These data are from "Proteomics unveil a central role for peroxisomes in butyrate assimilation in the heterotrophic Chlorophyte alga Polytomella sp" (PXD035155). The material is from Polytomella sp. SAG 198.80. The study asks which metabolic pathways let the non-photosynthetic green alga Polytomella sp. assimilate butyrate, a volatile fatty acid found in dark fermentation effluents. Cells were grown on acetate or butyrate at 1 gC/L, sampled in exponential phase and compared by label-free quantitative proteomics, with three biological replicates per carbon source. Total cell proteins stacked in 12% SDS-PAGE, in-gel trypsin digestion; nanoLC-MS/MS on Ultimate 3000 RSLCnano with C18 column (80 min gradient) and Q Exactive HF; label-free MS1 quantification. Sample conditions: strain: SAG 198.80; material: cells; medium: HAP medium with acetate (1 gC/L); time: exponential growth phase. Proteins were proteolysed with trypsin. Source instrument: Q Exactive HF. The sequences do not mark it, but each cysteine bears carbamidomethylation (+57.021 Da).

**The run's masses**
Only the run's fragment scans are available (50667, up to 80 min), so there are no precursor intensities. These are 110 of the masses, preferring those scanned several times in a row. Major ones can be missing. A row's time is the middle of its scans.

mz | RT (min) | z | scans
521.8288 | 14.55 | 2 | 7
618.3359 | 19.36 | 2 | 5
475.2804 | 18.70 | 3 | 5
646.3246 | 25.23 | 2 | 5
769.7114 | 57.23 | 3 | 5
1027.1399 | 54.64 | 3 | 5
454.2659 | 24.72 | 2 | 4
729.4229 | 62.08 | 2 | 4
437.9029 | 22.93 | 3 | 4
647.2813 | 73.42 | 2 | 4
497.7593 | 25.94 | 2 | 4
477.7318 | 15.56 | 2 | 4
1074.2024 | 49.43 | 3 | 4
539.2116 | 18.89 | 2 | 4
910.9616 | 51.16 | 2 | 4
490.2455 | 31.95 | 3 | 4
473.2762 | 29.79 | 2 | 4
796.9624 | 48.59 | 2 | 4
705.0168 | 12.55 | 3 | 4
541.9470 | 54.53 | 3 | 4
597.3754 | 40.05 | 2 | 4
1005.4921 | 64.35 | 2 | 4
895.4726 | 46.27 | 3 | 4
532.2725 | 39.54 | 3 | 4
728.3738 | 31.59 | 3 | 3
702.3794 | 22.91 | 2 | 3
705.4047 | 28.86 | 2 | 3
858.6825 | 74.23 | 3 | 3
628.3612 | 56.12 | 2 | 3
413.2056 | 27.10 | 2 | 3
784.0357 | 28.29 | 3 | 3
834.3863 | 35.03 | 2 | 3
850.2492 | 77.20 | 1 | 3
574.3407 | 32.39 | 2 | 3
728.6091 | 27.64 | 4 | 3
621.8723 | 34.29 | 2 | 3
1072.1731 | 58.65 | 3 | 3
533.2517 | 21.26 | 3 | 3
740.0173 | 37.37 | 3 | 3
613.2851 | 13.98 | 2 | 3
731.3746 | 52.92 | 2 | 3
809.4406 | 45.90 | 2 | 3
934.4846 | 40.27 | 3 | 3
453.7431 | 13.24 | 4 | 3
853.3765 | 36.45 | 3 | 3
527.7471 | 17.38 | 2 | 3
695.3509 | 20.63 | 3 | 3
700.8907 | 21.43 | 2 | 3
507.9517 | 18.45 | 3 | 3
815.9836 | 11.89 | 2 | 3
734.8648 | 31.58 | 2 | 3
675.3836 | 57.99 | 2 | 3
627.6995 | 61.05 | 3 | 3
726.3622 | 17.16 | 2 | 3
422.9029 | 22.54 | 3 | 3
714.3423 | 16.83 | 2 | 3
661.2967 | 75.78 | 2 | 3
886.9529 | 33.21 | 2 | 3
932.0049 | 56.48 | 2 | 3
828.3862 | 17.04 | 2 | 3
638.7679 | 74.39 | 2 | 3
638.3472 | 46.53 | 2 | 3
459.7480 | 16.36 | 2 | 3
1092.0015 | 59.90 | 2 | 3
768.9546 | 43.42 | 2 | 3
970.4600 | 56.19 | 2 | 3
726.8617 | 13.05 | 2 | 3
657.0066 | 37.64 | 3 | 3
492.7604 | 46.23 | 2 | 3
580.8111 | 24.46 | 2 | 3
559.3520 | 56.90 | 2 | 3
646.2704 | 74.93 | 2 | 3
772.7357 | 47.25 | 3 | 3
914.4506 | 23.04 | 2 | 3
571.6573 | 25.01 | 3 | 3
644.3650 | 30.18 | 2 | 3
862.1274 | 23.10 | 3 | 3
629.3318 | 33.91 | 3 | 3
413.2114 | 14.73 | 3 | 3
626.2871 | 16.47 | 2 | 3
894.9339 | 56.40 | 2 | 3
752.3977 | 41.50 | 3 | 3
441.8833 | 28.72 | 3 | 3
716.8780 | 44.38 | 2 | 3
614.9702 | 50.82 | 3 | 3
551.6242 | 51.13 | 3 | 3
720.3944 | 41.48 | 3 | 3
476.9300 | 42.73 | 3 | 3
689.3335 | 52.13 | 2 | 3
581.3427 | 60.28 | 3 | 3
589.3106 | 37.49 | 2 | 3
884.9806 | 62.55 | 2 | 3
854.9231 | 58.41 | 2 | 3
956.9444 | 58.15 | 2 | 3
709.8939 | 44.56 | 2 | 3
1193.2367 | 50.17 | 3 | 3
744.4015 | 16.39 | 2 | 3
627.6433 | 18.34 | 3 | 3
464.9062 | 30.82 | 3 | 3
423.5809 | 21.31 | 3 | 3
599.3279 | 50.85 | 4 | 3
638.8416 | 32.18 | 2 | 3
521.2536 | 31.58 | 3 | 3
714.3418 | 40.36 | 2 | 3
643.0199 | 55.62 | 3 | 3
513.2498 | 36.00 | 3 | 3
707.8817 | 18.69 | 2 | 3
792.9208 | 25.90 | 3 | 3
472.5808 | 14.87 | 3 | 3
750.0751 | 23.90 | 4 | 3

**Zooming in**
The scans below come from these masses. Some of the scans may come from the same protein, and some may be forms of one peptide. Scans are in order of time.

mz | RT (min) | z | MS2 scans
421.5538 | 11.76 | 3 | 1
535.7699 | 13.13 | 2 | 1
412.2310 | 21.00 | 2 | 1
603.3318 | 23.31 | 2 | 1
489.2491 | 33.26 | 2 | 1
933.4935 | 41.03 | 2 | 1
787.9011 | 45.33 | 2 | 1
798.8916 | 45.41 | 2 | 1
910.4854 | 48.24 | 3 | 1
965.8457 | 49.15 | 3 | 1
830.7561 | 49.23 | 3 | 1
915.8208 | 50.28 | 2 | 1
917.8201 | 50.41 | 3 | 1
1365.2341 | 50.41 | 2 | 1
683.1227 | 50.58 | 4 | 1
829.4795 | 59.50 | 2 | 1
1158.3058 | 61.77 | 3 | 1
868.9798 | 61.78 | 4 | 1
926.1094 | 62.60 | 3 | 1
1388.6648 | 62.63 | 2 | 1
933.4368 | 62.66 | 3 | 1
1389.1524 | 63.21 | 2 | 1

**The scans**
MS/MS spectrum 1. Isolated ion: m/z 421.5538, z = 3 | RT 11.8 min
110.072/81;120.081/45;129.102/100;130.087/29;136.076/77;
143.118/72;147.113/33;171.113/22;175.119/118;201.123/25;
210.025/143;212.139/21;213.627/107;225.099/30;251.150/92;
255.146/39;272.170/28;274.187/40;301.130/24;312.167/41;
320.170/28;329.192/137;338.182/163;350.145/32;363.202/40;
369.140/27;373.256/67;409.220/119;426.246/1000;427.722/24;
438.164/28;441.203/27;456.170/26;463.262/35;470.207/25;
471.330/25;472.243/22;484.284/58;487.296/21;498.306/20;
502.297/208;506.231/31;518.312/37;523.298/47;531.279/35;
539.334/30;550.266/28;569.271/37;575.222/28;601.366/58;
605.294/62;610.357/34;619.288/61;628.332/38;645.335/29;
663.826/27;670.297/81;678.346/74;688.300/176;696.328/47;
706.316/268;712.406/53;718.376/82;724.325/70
What each peak is:
- y1, 175.119
- y2, 272.170
- y3, 329.192
- y4, 426.246
- y4++, 213.627
- y5, 539.334
- b2, 251.150
- b3, 338.182
- b5, 550.266
- b7, 724.325
- y2-NH3, 255.146
- y3-NH3, 312.167
- y4-NH3, 409.220
- b3-H2O, 320.170
- b6-H2O, 619.288
- b7-H2O, 706.316
- a7, 696.328
- SL internal, 201.123
- HS internal, 225.099
- imm H, 110.072
Peptide call: IHSPDSSLPGPR
Match confidence: 99%
Source protein: Sucrose phosphatase-like domain-containing protein (PPAR00522_LOCUS18702, A0A7S0YPN1, Polytomella parva)

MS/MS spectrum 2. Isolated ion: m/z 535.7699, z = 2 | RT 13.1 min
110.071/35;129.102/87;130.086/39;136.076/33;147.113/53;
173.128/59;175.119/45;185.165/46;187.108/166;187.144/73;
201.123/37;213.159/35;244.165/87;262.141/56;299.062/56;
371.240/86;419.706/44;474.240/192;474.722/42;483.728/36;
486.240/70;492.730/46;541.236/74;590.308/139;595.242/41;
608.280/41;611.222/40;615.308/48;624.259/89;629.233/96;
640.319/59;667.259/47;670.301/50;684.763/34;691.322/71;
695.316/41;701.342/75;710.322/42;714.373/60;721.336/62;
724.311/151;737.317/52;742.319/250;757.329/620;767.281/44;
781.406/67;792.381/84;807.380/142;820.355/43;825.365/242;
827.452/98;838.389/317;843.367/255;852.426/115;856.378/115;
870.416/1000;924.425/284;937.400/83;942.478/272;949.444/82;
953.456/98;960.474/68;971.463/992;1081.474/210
What each peak is:
- y1, 147.113
- y2, 262.141
- y6, 670.301
- y7, 757.329
- y8, 870.416
- y9, 971.463
- y9++, 486.240
- b2, 201.123
- b7, 710.322
- b9, 924.425
- y1-H2O, 129.102
- y1-NH3, 130.086
- y9-H2O, 953.456
- a2, 173.128
Peptide call: VTLSTEGVDK and a sodium ion in place of a proton (+21.982 Da), position not fixed by the fragments
Match confidence: 90%
Source protein: Malate dehydrogenase (PPAR00522_LOCUS17819, A0A6U0Y689, Polytomella parva)

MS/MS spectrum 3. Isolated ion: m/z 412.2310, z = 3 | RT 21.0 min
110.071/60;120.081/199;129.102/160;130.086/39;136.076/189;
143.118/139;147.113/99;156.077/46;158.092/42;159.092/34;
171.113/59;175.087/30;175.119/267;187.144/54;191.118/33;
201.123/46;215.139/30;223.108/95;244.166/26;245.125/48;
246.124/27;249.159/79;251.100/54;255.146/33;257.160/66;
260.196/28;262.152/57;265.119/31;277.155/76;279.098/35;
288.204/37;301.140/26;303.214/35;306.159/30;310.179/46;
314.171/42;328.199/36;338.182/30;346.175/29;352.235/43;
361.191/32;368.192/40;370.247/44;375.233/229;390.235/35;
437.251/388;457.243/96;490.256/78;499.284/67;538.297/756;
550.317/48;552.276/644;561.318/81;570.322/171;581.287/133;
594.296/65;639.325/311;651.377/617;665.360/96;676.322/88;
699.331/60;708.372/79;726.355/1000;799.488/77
What each peak is:
- y1, 175.119
- y3, 437.251
- y4, 552.276
- y5, 665.360
- b3, 257.160
- b4, 370.247
- b5, 499.284
- b6, 570.322
- y1-NH3, 158.092
- b3-H2O++, 120.081
- b4-H2O, 352.235
- b6-NH3++, 277.155
- LEA internal, 314.171
- imm Y, 136.076
Peptide call: AGKLEALDYVR
Match confidence: 99%
Source protein: Sucrose phosphatase-like domain-containing protein (PPAR00522_LOCUS18702, A0A7S0YPN1, Polytomella parva)

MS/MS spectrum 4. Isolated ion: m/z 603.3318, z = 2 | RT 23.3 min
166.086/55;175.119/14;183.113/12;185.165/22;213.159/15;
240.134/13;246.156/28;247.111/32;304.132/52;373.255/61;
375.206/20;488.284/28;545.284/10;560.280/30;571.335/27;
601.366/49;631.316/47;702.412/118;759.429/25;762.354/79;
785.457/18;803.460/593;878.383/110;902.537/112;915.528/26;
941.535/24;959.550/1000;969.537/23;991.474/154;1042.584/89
What each peak is:
- y1, 175.119
- y3, 373.255
- y4, 488.284
- y5, 601.366
- y6, 702.412
- y7, 803.460
- y8, 902.537
- y9, 959.550
- b2, 247.111
- b3, 304.132
- y7-H2O, 785.457
- y9-H2O, 941.535
- y10-CH4SO, 1042.584
- y10-NH3++, 545.284
- b2-CH4SO, 183.113
- b3-CH4SO, 240.134
- precursor-CH4SO++, 571.335
Peptide call: VM[+15.9949]GVTTLDVVR
Match confidence: 99%
Source protein: Malate dehydrogenase (PPAR00522_LOCUS17819, A0A6U0Y689, Polytomella parva)

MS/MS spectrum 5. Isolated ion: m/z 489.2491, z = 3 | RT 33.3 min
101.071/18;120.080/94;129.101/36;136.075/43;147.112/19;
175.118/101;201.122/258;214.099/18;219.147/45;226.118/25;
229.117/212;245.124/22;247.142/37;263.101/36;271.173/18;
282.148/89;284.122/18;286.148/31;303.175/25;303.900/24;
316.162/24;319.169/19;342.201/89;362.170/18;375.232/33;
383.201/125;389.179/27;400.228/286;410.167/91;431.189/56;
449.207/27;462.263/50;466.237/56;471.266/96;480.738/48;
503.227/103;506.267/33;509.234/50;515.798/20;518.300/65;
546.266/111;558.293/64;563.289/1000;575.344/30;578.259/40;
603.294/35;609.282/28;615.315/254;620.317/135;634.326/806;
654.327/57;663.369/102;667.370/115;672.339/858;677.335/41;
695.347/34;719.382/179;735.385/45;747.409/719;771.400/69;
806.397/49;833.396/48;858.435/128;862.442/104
What each peak is: -
Peptide call: none found

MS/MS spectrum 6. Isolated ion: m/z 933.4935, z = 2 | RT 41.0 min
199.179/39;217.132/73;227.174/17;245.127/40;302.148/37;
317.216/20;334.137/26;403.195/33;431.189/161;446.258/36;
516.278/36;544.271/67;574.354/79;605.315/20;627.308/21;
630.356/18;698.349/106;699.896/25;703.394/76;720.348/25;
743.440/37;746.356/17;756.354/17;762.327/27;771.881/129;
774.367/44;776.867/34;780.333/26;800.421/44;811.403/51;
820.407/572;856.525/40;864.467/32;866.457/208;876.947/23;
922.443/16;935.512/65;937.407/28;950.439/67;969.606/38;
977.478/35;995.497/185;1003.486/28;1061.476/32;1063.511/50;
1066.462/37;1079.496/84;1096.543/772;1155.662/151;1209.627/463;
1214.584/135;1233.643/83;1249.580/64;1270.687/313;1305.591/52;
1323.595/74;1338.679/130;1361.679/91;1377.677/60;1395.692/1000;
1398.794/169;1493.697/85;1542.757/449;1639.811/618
What each peak is:
- y3, 317.216
- y4, 446.258
- y5, 574.354
- y6, 703.394
- y7, 866.457
- y8, 995.497
- y9, 1096.543
- y10, 1209.627
- y10++, 605.315
- y11, 1338.679
- y12, 1395.692
- y12++, 698.349
- y13, 1542.757
- y13++, 771.881
- y14, 1639.811
- y14++, 820.407
- y15++, 876.947
- b2, 227.174
- y8-H2O, 977.478
- y12-H2O, 1377.677
- y14-H2O++, 811.403
- a2, 199.179
- PF-CO internal, 217.132
- PF internal, 245.127
- PFG internal, 302.148
- FGE internal, 334.137
- PFGE internal, 431.189
- PFGEI internal, 544.271
Peptide call: IIPFGEITEYEKEGLK
Match confidence: 99%
Source protein: Malate dehydrogenase (PPAR00522_LOCUS17819, A0A6U0Y689, Polytomella parva)

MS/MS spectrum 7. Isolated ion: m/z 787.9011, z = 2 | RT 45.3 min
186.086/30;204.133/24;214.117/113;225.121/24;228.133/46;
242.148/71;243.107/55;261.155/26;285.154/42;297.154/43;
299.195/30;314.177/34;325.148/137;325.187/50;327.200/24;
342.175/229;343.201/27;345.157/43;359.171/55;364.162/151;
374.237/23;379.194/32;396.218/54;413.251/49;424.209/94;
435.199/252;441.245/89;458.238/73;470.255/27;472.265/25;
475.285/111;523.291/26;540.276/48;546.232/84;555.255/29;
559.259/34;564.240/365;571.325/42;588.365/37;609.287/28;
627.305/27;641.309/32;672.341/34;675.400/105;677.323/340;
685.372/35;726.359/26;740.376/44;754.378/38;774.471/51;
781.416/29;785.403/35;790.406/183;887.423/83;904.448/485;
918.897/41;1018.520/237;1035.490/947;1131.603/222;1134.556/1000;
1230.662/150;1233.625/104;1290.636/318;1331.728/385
What each peak is:
- y2, 204.133
- y3, 364.162
- y4, 435.199
- y5, 564.240
- y6, 677.323
- y7, 790.406
- y8, 904.448
- y9, 1035.490
- y10, 1134.556
- y11, 1233.625
- y12, 1290.636
- b2, 214.117
- b3, 285.154
- b4, 342.175
- b5, 441.245
- y5-H2O, 546.232
- y8-NH3, 887.423
- y13-H2O++, 672.341
- b4-NH3, 325.148
- a5, 413.251
- NA internal, 186.086
- NL internal, 228.133
- NAG internal, 243.107
- AGVV internal, 327.200
- VMN internal, 345.157
- MNL internal, 359.171
- VMNL internal, 458.238
- NLIE internal, 470.255
Peptide call: VNAGVVMNLIEACGK
Match confidence: 99%
Source protein: Malate dehydrogenase (PPAR00522_LOCUS17819, A0A6U0Y689, Polytomella parva)

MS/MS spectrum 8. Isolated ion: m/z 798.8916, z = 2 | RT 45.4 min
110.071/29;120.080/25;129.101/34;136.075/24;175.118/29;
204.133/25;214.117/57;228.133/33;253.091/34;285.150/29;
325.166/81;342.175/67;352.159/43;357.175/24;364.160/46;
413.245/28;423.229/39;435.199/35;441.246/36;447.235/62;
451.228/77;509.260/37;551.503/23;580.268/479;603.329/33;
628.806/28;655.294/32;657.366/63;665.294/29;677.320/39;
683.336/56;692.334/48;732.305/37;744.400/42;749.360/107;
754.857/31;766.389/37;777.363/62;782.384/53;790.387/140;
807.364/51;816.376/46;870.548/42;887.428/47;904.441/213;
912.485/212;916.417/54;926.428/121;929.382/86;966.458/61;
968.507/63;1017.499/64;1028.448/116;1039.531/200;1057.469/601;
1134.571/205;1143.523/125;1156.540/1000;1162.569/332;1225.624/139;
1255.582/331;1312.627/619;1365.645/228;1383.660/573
What each peak is: -
Peptide call: no peptide assigned

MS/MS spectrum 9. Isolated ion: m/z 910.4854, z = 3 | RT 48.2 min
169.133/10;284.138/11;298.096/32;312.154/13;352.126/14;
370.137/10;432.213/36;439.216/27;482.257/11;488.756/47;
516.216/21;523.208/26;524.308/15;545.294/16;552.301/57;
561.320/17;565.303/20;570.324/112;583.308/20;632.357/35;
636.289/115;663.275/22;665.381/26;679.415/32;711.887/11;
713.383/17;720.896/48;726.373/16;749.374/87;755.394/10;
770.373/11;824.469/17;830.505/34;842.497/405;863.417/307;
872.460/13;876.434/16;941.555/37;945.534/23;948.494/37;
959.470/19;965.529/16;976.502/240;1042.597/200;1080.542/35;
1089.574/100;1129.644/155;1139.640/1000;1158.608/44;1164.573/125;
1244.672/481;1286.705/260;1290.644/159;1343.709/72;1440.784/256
What each peak is:
- y5, 561.320
- y6, 632.357
- y8, 842.497
- y9, 941.555
- y10, 1042.597
- y11, 1129.644
- y22++, 1139.640
- b2, 298.096
- b5, 523.208
- b6, 636.289
- b7, 749.374
- b8, 863.417
- b8++, 432.213
- b9, 976.502
- b9++, 488.756
- b10, 1089.574
- b10++, 545.294
- b12, 1290.644
- y14-NH3++, 711.887
- b9-NH3, 959.470
- b11-H2O, 1158.608
- PIAAE internal, 482.257
- PIAAET internal, 583.308
Peptide call: HCPGAILNIISNPVNSTVPIAAETLK
Match confidence: 99%
Source protein: Malate dehydrogenase (PPAR00522_LOCUS17819, A0A6U0Y689, Polytomella parva)

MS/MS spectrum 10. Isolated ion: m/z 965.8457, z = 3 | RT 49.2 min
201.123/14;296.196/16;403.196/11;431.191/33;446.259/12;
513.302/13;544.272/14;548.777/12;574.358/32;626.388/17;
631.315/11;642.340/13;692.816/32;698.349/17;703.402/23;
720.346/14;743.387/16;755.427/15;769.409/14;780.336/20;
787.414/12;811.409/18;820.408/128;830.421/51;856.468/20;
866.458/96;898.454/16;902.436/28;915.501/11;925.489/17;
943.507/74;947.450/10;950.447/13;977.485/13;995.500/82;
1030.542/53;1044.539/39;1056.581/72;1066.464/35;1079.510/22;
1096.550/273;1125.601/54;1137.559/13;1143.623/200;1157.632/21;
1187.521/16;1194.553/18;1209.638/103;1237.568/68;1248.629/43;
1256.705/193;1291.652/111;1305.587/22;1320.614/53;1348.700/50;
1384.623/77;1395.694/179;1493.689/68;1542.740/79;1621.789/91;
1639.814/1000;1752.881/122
Against scan 6, this peptide measures about 1029.54 Da heavier. The peaks in common include scan 6's y8, y9, y10, y12, y12++, y13, y14 and y14++. Shifted by that mass: scan 6's b2 to 1256.705 (b12 here).
What each peak is:
- y4, 446.259
- y5, 574.358
- y6, 703.402
- y7, 866.458
- y8, 995.500
- y9, 1096.550
- y9++, 548.777
- y10, 1209.638
- y12, 1395.694
- y12++, 698.349
- y13, 1542.740
- y14, 1639.814
- y14++, 820.408
- y15, 1752.881
- y23++, 1291.652
- b2, 201.123
- b8, 787.414
- b9, 902.436
- b10, 1030.542
- b11, 1143.623
- b12, 1256.705
- y8-H2O, 977.485
- y9-NH3, 1079.510
- y14-H2O, 1621.789
- y14-H2O++, 811.409
- b3-H2O, 296.196
- b8-H2O, 769.409
- b11-H2O, 1125.601
- PFGE internal, 431.191
- PFGEI internal, 544.272
Peptide call: VTLSTEGVDKIIPFGEITEYEKEGLK
Match confidence: 99%
Source protein: Malate dehydrogenase (PPAR00522_LOCUS17819, A0A6U0Y689, Polytomella parva)

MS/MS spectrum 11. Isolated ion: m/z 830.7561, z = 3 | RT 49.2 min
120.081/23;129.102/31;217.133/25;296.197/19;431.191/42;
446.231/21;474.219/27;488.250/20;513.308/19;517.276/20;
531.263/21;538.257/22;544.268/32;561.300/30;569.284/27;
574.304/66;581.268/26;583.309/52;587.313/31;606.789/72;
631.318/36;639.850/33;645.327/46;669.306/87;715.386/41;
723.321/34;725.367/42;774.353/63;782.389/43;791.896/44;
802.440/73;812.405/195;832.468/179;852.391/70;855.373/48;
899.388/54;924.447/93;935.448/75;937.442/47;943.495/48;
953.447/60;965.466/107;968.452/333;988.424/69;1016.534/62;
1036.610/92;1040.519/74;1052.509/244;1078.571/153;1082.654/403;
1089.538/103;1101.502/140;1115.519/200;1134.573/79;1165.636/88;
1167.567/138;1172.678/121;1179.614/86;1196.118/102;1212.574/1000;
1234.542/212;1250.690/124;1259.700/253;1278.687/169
What each peak is:
- y5, 669.306
- y6, 782.389
- y8, 968.452
- y9, 1115.519
- y10, 1212.574
- y10++, 606.789
- b6, 631.318
- b10, 1052.509
- b11++, 583.309
- b12, 1278.687
- b12++, 639.850
- y1-H2O, 129.102
- b3-H2O, 296.197
- b11-H2O++, 574.304
- a12, 1250.690
- PFGE internal, 431.191
- imm F, 120.081
Peptide call: VTLSTEGVDKIIPFGEITEYEK with a sodium ion in place of a proton (+21.982 Da); the site is not settled
Match confidence: 40%
Close rivals: none of these (60%)
Source protein: Malate dehydrogenase (PPAR00522_LOCUS17819, A0A6U0Y689, Polytomella parva), if the peptide is right

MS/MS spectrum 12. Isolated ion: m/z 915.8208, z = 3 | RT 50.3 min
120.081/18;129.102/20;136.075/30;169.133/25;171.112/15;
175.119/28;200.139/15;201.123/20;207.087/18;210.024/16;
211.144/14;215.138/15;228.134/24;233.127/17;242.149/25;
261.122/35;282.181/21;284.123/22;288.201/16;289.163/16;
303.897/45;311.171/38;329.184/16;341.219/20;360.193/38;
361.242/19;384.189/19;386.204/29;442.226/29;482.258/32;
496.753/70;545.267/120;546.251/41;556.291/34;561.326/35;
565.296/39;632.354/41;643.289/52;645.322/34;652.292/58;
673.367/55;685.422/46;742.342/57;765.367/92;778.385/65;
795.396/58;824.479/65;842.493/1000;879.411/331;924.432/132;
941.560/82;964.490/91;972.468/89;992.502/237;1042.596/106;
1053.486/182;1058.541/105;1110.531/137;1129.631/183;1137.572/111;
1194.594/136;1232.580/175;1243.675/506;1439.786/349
Compared with scan 9, this peptide measures about 16.01 Da heavier. Shared peaks include scan 9's y5, y6, y8, y9, y10 and y11. Moved by the same mass, divided by the ion's charge: that scan's b6 to 652.292, b7 to 765.367, b8 to 879.411, b9 to 992.502, b9++ to 496.753.
What each peak is:
- y3, 361.242
- y5, 561.326
- y6, 632.354
- y8, 842.493
- y9, 941.560
- y10, 1042.596
- y11, 1129.631
- y12, 1243.675
- y14, 1439.786
- b6, 652.292
- b7, 765.367
- b8, 879.411
- b9, 992.502
- b9++, 496.753
- y1-H2O, 129.102
- y8-H2O, 824.479
- b12-NH3++, 645.322
- a9, 964.490
- LN-CO internal, 200.139
- IS internal, 201.123
- PI internal, 211.144
- TL internal, 215.138
- LN internal, 228.134
- GAI internal, 242.149
- PIA internal, 282.181
- NPV internal, 311.171
- ILN internal, 341.219
- PIAAE internal, 482.258
Peptide call: HCP[+15.9949]GAILNIISNPVNSTVPIAAETLK
Match confidence: 70%
Close rivals: none of these (30%)
Source protein: Malate dehydrogenase (PPAR00522_LOCUS17819, A0A6U0Y689, Polytomella parva), if the peptide is right

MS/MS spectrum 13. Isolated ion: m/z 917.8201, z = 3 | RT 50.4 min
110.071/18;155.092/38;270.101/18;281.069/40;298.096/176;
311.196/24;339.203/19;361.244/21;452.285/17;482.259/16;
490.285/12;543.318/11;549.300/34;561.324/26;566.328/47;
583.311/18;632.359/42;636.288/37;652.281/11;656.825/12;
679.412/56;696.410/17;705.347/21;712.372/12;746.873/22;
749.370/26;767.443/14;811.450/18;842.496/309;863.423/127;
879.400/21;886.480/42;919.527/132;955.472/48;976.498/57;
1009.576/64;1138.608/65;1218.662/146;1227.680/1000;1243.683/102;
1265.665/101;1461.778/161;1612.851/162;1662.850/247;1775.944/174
What each peak is: -
Peptide call: no confident match

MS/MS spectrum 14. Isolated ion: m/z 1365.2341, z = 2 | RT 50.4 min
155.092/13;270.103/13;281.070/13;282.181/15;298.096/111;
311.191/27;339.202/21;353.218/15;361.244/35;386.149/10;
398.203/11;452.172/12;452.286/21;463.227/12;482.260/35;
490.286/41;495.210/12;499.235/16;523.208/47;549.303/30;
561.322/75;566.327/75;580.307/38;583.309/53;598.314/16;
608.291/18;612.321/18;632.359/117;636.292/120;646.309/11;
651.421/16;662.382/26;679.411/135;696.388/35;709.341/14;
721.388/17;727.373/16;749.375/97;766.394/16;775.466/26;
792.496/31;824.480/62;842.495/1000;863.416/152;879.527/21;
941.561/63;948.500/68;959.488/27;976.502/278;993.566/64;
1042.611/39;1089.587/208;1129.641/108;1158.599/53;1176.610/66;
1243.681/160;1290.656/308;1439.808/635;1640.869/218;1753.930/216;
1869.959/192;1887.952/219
The same neutral mass as scan 9, in a different charge state, but 2 min later. Recurring here: that scan's b10, b12, y5, y6, y8, y9, y10 and y11.
What each peak is:
- y3, 361.244
- y4, 490.286
- y5, 561.322
- y6, 632.359
- y8, 842.495
- y9, 941.561
- y10, 1042.611
- y11, 1129.641
- y12, 1243.681
- y14, 1439.808
- y16, 1640.869
- b2, 298.096
- b4, 452.172
- b5, 523.208
- b6, 636.292
- b7, 749.375
- b8, 863.416
- b9, 976.502
- b10, 1089.587
- b11, 1176.610
- b12, 1290.656
- b18, 1887.952
- y8-H2O, 824.480
- b11-H2O, 1158.599
- b18-H2O, 1869.959
- a2, 270.103
- a5, 495.210
- a6, 608.291
- a9, 948.500
- PIA internal, 282.181
- PGAI internal, 339.202
- PIAA internal, 353.218
- CPGA internal, 386.149
- SNPV internal, 398.203
- PGAIL internal, 452.286
- PIAAE internal, 482.260
- PGAILN internal, 566.327
- PIAAET internal, 583.309
- PVNSTV internal, 598.314
Peptide call: HCPGAILNIISNPVNSTVPIAAETLK
Match confidence: 99%
Source protein: Malate dehydrogenase (PPAR00522_LOCUS17819, A0A6U0Y689, Polytomella parva)

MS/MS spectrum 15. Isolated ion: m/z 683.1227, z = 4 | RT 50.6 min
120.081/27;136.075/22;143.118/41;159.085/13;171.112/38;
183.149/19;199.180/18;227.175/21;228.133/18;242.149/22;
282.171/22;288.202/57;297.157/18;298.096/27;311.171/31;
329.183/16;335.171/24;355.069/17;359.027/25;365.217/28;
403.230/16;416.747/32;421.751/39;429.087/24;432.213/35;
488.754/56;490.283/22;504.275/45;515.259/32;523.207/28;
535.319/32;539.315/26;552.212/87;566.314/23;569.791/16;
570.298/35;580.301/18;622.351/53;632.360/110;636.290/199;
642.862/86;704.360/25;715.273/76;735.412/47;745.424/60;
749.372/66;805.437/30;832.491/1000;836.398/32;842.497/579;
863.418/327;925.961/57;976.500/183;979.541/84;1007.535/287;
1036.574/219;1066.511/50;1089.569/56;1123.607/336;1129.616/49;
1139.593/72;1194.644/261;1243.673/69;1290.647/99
The same neutral mass as scan 14, at another charge and at about the same time. Shared peaks include that scan's b6, b7, b8, b9, b12, y4, y6 and y8.
What each peak is:
- y4, 490.283
- y6, 632.360
- y8, 842.497
- y8++, 421.751
- y12++, 622.351
- b2, 298.096
- b5, 523.207
- b6, 636.290
- b7, 749.372
- b8, 863.418
- b8++, 432.213
- b9, 976.500
- b9++, 488.754
- b12, 1290.647
- b11-NH3++, 580.301
- GAI internal, 242.149
- NPV internal, 311.171
Peptide call: HCPGAILNIISNPVNSTVPIAAETLK
Match confidence: 90%
Source protein: Malate dehydrogenase (PPAR00522_LOCUS17819, A0A6U0Y689, Polytomella parva)

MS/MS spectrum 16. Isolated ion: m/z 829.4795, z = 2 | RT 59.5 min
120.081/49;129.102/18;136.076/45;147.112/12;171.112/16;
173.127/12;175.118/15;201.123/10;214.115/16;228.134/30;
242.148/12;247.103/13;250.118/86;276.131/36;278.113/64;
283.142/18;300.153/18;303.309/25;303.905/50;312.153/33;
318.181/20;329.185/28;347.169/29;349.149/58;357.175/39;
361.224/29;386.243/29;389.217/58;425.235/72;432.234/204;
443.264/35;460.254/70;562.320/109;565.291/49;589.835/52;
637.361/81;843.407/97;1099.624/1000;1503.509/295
What each peak is:
- y1, 147.112
- y6, 562.320
- y11, 1099.624
- b3, 276.131
- b4, 389.217
- b5, 460.254
- y1-H2O, 129.102
- y4-H2O, 386.243
- a4, 361.224
- AV internal, 171.112
- IS-CO internal, 173.127
- IS internal, 201.123
- AVG internal, 228.134
- VPD internal, 312.153
- GFL internal, 318.181
- PDVI internal, 425.235
- imm F, 120.081
Peptide call: AGFLAVPDVIISAVGTK
Match confidence: 90%
Source protein: Sucrose phosphatase-like domain-containing protein (PPAR00522_LOCUS18702, A0A7S0YPN1, Polytomella parva)

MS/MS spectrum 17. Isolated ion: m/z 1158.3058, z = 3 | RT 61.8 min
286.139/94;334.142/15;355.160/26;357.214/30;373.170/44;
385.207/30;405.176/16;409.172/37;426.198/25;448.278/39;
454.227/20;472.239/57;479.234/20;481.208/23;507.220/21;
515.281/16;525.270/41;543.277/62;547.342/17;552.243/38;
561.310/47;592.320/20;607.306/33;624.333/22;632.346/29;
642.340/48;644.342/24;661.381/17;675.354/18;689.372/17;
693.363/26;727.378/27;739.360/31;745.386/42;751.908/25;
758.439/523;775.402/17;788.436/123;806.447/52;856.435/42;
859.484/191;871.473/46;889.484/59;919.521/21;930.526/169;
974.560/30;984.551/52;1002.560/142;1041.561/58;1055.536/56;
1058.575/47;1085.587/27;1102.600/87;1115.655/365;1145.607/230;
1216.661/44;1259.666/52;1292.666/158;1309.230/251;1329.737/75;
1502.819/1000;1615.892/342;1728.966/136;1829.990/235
What each peak is:
- y4, 448.278
- y5, 547.342
- y6, 661.381
- y7, 758.439
- y8, 859.484
- y9, 930.526
- y10, 1058.575
- y11, 1145.607
- y12, 1292.666
- y14, 1502.819
- y14++, 751.908
- y15, 1615.892
- y16, 1728.966
- y17, 1829.990
- y26++, 1309.230
- b3, 286.139
- b4, 385.207
- b5, 472.239
- b6, 543.277
- b7, 642.340
- b9, 856.435
- y10-NH3, 1041.561
- y19-H2O++, 984.551
- b5-H2O, 454.227
- b6-H2O, 525.270
- b7-H2O, 624.333
- b8-H2O, 739.360
- a4, 357.214
- a6, 515.281
- DVSA internal, 373.170
- PVIGGH internal, 561.310
Peptide call: GLDVSAVDVPVIGGHAGVTILPLFSQATPNVTLSK
Match confidence: 99%
Source protein: Malate dehydrogenase (PPAR00522_LOCUS17819, A0A6U0Y689, Polytomella parva)

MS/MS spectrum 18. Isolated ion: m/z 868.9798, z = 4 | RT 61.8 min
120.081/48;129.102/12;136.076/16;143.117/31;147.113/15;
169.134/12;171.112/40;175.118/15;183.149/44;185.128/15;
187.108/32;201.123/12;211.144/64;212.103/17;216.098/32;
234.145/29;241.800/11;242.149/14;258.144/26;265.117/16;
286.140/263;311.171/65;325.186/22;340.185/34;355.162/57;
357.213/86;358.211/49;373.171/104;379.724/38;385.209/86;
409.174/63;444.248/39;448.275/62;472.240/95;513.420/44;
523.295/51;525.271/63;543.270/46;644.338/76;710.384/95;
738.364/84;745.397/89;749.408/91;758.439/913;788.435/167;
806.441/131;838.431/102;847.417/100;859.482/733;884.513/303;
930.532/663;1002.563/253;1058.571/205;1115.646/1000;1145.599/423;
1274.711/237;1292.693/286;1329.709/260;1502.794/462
The same neutral mass as scan 17, at another charge and at about the same time. Recurring here: that scan's y4, y7, y8, y9, y10, y11, y12 and y14.
What each peak is:
- y1, 147.113
- y2, 234.145
- y4, 448.275
- y7, 758.439
- y7++, 379.724
- y8, 859.482
- y9, 930.532
- y10, 1058.571
- y11, 1145.599
- y12, 1292.693
- y14, 1502.794
- b2, 171.112
- b3, 286.140
- b4, 385.209
- b5, 472.240
- b6, 543.270
- y1-H2O, 129.102
- b6-H2O, 525.271
- b9-H2O, 838.431
- a2, 143.117
- a3, 258.144
- a4, 357.213
- LP-CO internal, 183.149
- VS internal, 187.108
- VT internal, 201.123
- LP internal, 211.144
- PN internal, 212.103
- SQ internal, 216.098
- PNV internal, 311.171
- PLF internal, 358.211
- DVSA internal, 373.171
- PLFSQA internal, 644.338
- imm F, 120.081
Peptide call: GLDVSAVDVPVIGGHAGVTILPLFSQATPNVTLSK
Match confidence: 90%
Source protein: Malate dehydrogenase (PPAR00522_LOCUS17819, A0A6U0Y689, Polytomella parva)

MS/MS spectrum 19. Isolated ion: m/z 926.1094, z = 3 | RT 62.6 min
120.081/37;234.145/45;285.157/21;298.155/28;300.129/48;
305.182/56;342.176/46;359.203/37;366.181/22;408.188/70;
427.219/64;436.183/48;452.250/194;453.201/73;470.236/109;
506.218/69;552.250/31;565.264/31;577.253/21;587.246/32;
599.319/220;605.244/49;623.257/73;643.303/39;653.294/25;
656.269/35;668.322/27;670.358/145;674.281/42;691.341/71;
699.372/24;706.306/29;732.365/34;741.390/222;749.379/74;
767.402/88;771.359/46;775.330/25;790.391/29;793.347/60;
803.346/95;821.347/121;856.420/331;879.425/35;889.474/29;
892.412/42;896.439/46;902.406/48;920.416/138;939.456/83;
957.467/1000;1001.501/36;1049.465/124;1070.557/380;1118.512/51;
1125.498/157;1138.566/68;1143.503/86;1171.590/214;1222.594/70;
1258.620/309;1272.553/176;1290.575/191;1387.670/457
What each peak is:
- y2, 234.145
- y3, 305.182
- y4, 452.250
- y5, 599.319
- y6, 670.358
- y7, 741.390
- y8, 856.420
- y9, 957.467
- y10, 1070.557
- y11, 1171.590
- y12, 1258.620
- y13, 1387.670
- b3, 285.157
- b4, 342.176
- b5, 470.236
- b8, 767.402
- b9, 896.439
- b11, 1143.503
- b12, 1290.575
- y9-H2O, 939.456
- b9-NH3, 879.425
- b11-H2O, 1125.498
- b12-H2O, 1272.553
- NGQ internal, 300.129
- AFF internal, 366.181
- PTVE internal, 427.219
- PTVEC internal, 587.246
- PTVECS internal, 674.281
- imm F, 120.081
Peptide call: GLNGQPTVECSFVESTLTDAAFFASK
Match confidence: 99%
Source protein: Malate dehydrogenase (PPAR00522_LOCUS17819, A0A6U0Y689, Polytomella parva)

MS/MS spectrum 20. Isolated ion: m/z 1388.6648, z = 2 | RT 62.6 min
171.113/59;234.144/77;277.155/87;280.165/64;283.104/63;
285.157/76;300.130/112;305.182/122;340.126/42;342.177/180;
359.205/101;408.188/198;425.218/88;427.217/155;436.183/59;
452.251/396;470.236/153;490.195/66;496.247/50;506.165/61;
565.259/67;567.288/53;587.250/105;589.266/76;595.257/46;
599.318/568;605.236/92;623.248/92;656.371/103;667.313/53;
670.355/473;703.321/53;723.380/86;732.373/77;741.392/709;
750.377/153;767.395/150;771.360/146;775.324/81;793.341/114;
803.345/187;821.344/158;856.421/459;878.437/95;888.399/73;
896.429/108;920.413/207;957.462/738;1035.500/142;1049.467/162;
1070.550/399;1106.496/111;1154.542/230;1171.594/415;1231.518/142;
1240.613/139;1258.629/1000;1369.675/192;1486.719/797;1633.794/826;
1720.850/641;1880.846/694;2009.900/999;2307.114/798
Same neutral mass as scan 19, at another charge and at about the same time. The peaks in common include that scan's y5, y6, y7, y8, y9, y10, y11 and y12.
What each peak is:
- y2, 234.144
- y3, 305.182
- y4, 452.251
- y5, 599.318
- y6, 670.355
- y7, 741.392
- y8, 856.421
- y9, 957.462
- y10, 1070.550
- y11, 1171.594
- y12, 1258.629
- y14, 1486.719
- y15, 1633.794
- y16, 1720.850
- y17, 1880.846
- y18, 2009.900
- y21, 2307.114
- b2, 171.113
- b3, 285.157
- b4, 342.177
- b5, 470.236
- b6, 567.288
- b8, 767.395
- y7-H2O, 723.380
- y12-H2O, 1240.613
- y13-H2O, 1369.675
- b8-NH3, 750.377
- b9-H2O, 878.437
- NGQ internal, 300.130
- PTVE internal, 427.217
- TVEC internal, 490.195
- PTVEC internal, 587.250
Peptide call: GLNGQPTVECSFVESTLTDAAFFASK
Match confidence: 99%
Source protein: Malate dehydrogenase (PPAR00522_LOCUS17819, A0A6U0Y689, Polytomella parva)

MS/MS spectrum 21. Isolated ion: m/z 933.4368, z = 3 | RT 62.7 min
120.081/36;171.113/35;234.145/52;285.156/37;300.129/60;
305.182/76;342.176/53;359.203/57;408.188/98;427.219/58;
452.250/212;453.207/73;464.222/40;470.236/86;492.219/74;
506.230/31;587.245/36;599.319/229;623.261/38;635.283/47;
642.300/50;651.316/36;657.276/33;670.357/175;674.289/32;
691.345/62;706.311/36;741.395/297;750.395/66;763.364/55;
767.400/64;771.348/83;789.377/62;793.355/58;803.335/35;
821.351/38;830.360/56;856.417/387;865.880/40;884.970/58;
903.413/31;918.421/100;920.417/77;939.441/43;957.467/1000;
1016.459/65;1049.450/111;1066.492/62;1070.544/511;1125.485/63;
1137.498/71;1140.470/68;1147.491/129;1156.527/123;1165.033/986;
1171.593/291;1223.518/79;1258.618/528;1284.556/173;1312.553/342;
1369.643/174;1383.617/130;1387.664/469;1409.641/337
Relative to scan 20, this peptide measures about 21.97 Da heavier. Shared peaks include that scan's y5, y6, y7, y8, y9, y10, y11 and y12.
What each peak is:
- y2, 234.145
- y3, 305.182
- y4, 452.250
- y5, 599.319
- y6, 670.357
- y7, 741.395
- y8, 856.417
- y9, 957.467
- y10, 1070.544
- y11, 1171.593
- y12, 1258.618
- y13, 1387.664
- y18++, 1016.459
- y21++, 1165.033
- b2, 171.113
- b3, 285.156
- b4, 342.176
- b5, 470.236
- b8, 767.400
- b9, 918.421
- b12, 1312.553
- y9-H2O, 939.441
- y13-H2O, 1369.643
- y21-NH3++, 1156.527
- b5-NH3, 453.207
- b7-NH3, 651.316
- b11-H2O, 1147.491
- a12, 1284.556
- NGQ internal, 300.129
- imm F, 120.081
Peptide call: GLNGQPTVECSFVESTLTDAAFFASK + a sodium ion in place of a proton (+21.982 Da) (site open)
Match confidence: 90%
Source protein: Malate dehydrogenase (PPAR00522_LOCUS17819, A0A6U0Y689, Polytomella parva)

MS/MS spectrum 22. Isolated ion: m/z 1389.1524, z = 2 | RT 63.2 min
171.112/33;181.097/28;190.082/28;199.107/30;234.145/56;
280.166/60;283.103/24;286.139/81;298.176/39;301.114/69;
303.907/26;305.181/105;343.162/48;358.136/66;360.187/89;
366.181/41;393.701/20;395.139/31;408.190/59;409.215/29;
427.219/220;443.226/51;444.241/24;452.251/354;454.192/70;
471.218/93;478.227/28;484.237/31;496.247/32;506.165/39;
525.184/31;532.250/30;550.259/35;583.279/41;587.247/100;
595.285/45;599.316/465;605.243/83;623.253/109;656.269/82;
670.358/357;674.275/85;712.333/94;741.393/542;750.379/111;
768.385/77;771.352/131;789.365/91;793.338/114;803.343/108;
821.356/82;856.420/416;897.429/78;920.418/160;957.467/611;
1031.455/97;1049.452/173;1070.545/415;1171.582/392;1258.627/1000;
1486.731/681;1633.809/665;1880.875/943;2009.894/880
Compared with scan 20, this peptide measures about 0.98 Da heavier. The peaks in common include that scan's y9, y10, y11, y12, y14, y15, y17 and y18. Shifted by that mass: that scan's b3 to 286.139, b4 to 343.162, b5 to 471.218, b8 to 768.385.
What each peak is:
- y2, 234.145
- y3, 305.181
- y4, 452.251
- y5, 599.316
- y6, 670.358
- y7, 741.393
- y8, 856.420
- y9, 957.467
- y10, 1070.545
- y11, 1171.582
- y12, 1258.627
- y14, 1486.731
- y15, 1633.809
- y17, 1880.875
- y18, 2009.894
- b2, 171.112
- b3, 286.139
- b4, 343.162
- b5, 471.218
- b8, 768.385
- b9, 897.429
- b5-NH3, 454.192
- b6-H2O, 550.259
- b8-H2O, 750.379
- a5, 443.226
- PT-H2O internal, 181.097
- PT internal, 199.107
- PTV-H2O internal, 280.166
- PTV internal, 298.176
- N[+0.9840]GQ internal, 301.114
- AFF internal, 366.181
- CSF internal, 395.139
- PTVE internal, 427.219
- PTVEC internal, 587.247
- PTVECS internal, 674.275
Peptide call: GLN[+0.9840]GQPTVECSFVESTLTDAAFFASK
Match confidence: 98%
Source protein: Malate dehydrogenase (PPAR00522_LOCUS17819, A0A6U0Y689, Polytomella parva)

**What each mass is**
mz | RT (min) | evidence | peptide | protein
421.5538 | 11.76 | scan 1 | IHSPDSSLPGPR | Sucrose phosphatase-like domain-containing protein (A0A7S0YPN1)
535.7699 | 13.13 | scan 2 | VTLSTEGVDK + a sodium ion in place of a proton (+21.982 Da) (site open) | Malate dehydrogenase (A0A6U0Y689)
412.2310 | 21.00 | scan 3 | AGKLEALDYVR | Sucrose phosphatase-like domain-containing protein (A0A7S0YPN1)
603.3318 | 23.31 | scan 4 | VM[+15.9949]GVTTLDVVR | Malate dehydrogenase (A0A6U0Y689)
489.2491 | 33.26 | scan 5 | unassigned | -
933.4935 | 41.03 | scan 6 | IIPFGEITEYEKEGLK | Malate dehydrogenase (A0A6U0Y689)
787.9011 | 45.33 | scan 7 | VNAGVVMNLIEACGK | Malate dehydrogenase (A0A6U0Y689)
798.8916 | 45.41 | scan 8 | unassigned | -
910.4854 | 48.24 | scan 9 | HCPGAILNIISNPVNSTVPIAAETLK | Malate dehydrogenase (A0A6U0Y689)
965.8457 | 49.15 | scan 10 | VTLSTEGVDKIIPFGEITEYEKEGLK | Malate dehydrogenase (A0A6U0Y689)
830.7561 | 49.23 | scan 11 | VTLSTEGVDKIIPFGEITEYEK with a sodium ion in place of a proton (+21.982 Da) (unlocalised) (only a guess) | Malate dehydrogenase (A0A6U0Y689), if the peptide is right
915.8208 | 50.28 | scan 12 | HCP[+15.9949]GAILNIISNPVNSTVPIAAETLK (uncertain) | Malate dehydrogenase (A0A6U0Y689), if the peptide is right
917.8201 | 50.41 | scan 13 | unassigned | -
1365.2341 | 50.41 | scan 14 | HCPGAILNIISNPVNSTVPIAAETLK | Malate dehydrogenase (A0A6U0Y689)
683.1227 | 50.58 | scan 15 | HCPGAILNIISNPVNSTVPIAAETLK | Malate dehydrogenase (A0A6U0Y689)
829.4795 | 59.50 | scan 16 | AGFLAVPDVIISAVGTK | Sucrose phosphatase-like domain-containing protein (A0A7S0YPN1)
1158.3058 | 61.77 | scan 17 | GLDVSAVDVPVIGGHAGVTILPLFSQATPNVTLSK | Malate dehydrogenase (A0A6U0Y689)
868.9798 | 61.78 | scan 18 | GLDVSAVDVPVIGGHAGVTILPLFSQATPNVTLSK | Malate dehydrogenase (A0A6U0Y689)
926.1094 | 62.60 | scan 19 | GLNGQPTVECSFVESTLTDAAFFASK | Malate dehydrogenase (A0A6U0Y689)
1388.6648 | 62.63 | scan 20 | GLNGQPTVECSFVESTLTDAAFFASK | Malate dehydrogenase (A0A6U0Y689)
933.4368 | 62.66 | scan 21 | GLNGQPTVECSFVESTLTDAAFFASK with a sodium ion in place of a proton (+21.982 Da); the site is not settled | Malate dehydrogenase (A0A6U0Y689)
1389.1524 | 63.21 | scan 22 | GLN[+0.9840]GQPTVECSFVESTLTDAAFFASK | Malate dehydrogenase (A0A6U0Y689)

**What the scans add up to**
- Scans 1, 3 and 16: 3 peptides of Sucrose phosphatase-like domain-containing protein (PPAR00522_LOCUS18702, A0A7S0YPN1, Polytomella parva). These scans cover residues 227-238, 311-327 and 433-443 of its 534 residues.
- Scans 2, 4, 6, 7, 9, 10, 14, 15, 17, 18, 19, 20, 21 and 22: 8 peptides of Malate dehydrogenase (PPAR00522_LOCUS17819, A0A6U0Y689, Polytomella parva). These scans cover residues 115-155, 165-175, 185-219 and 264-315 of its 335 residues. Scans 11 and 12 may belong here too.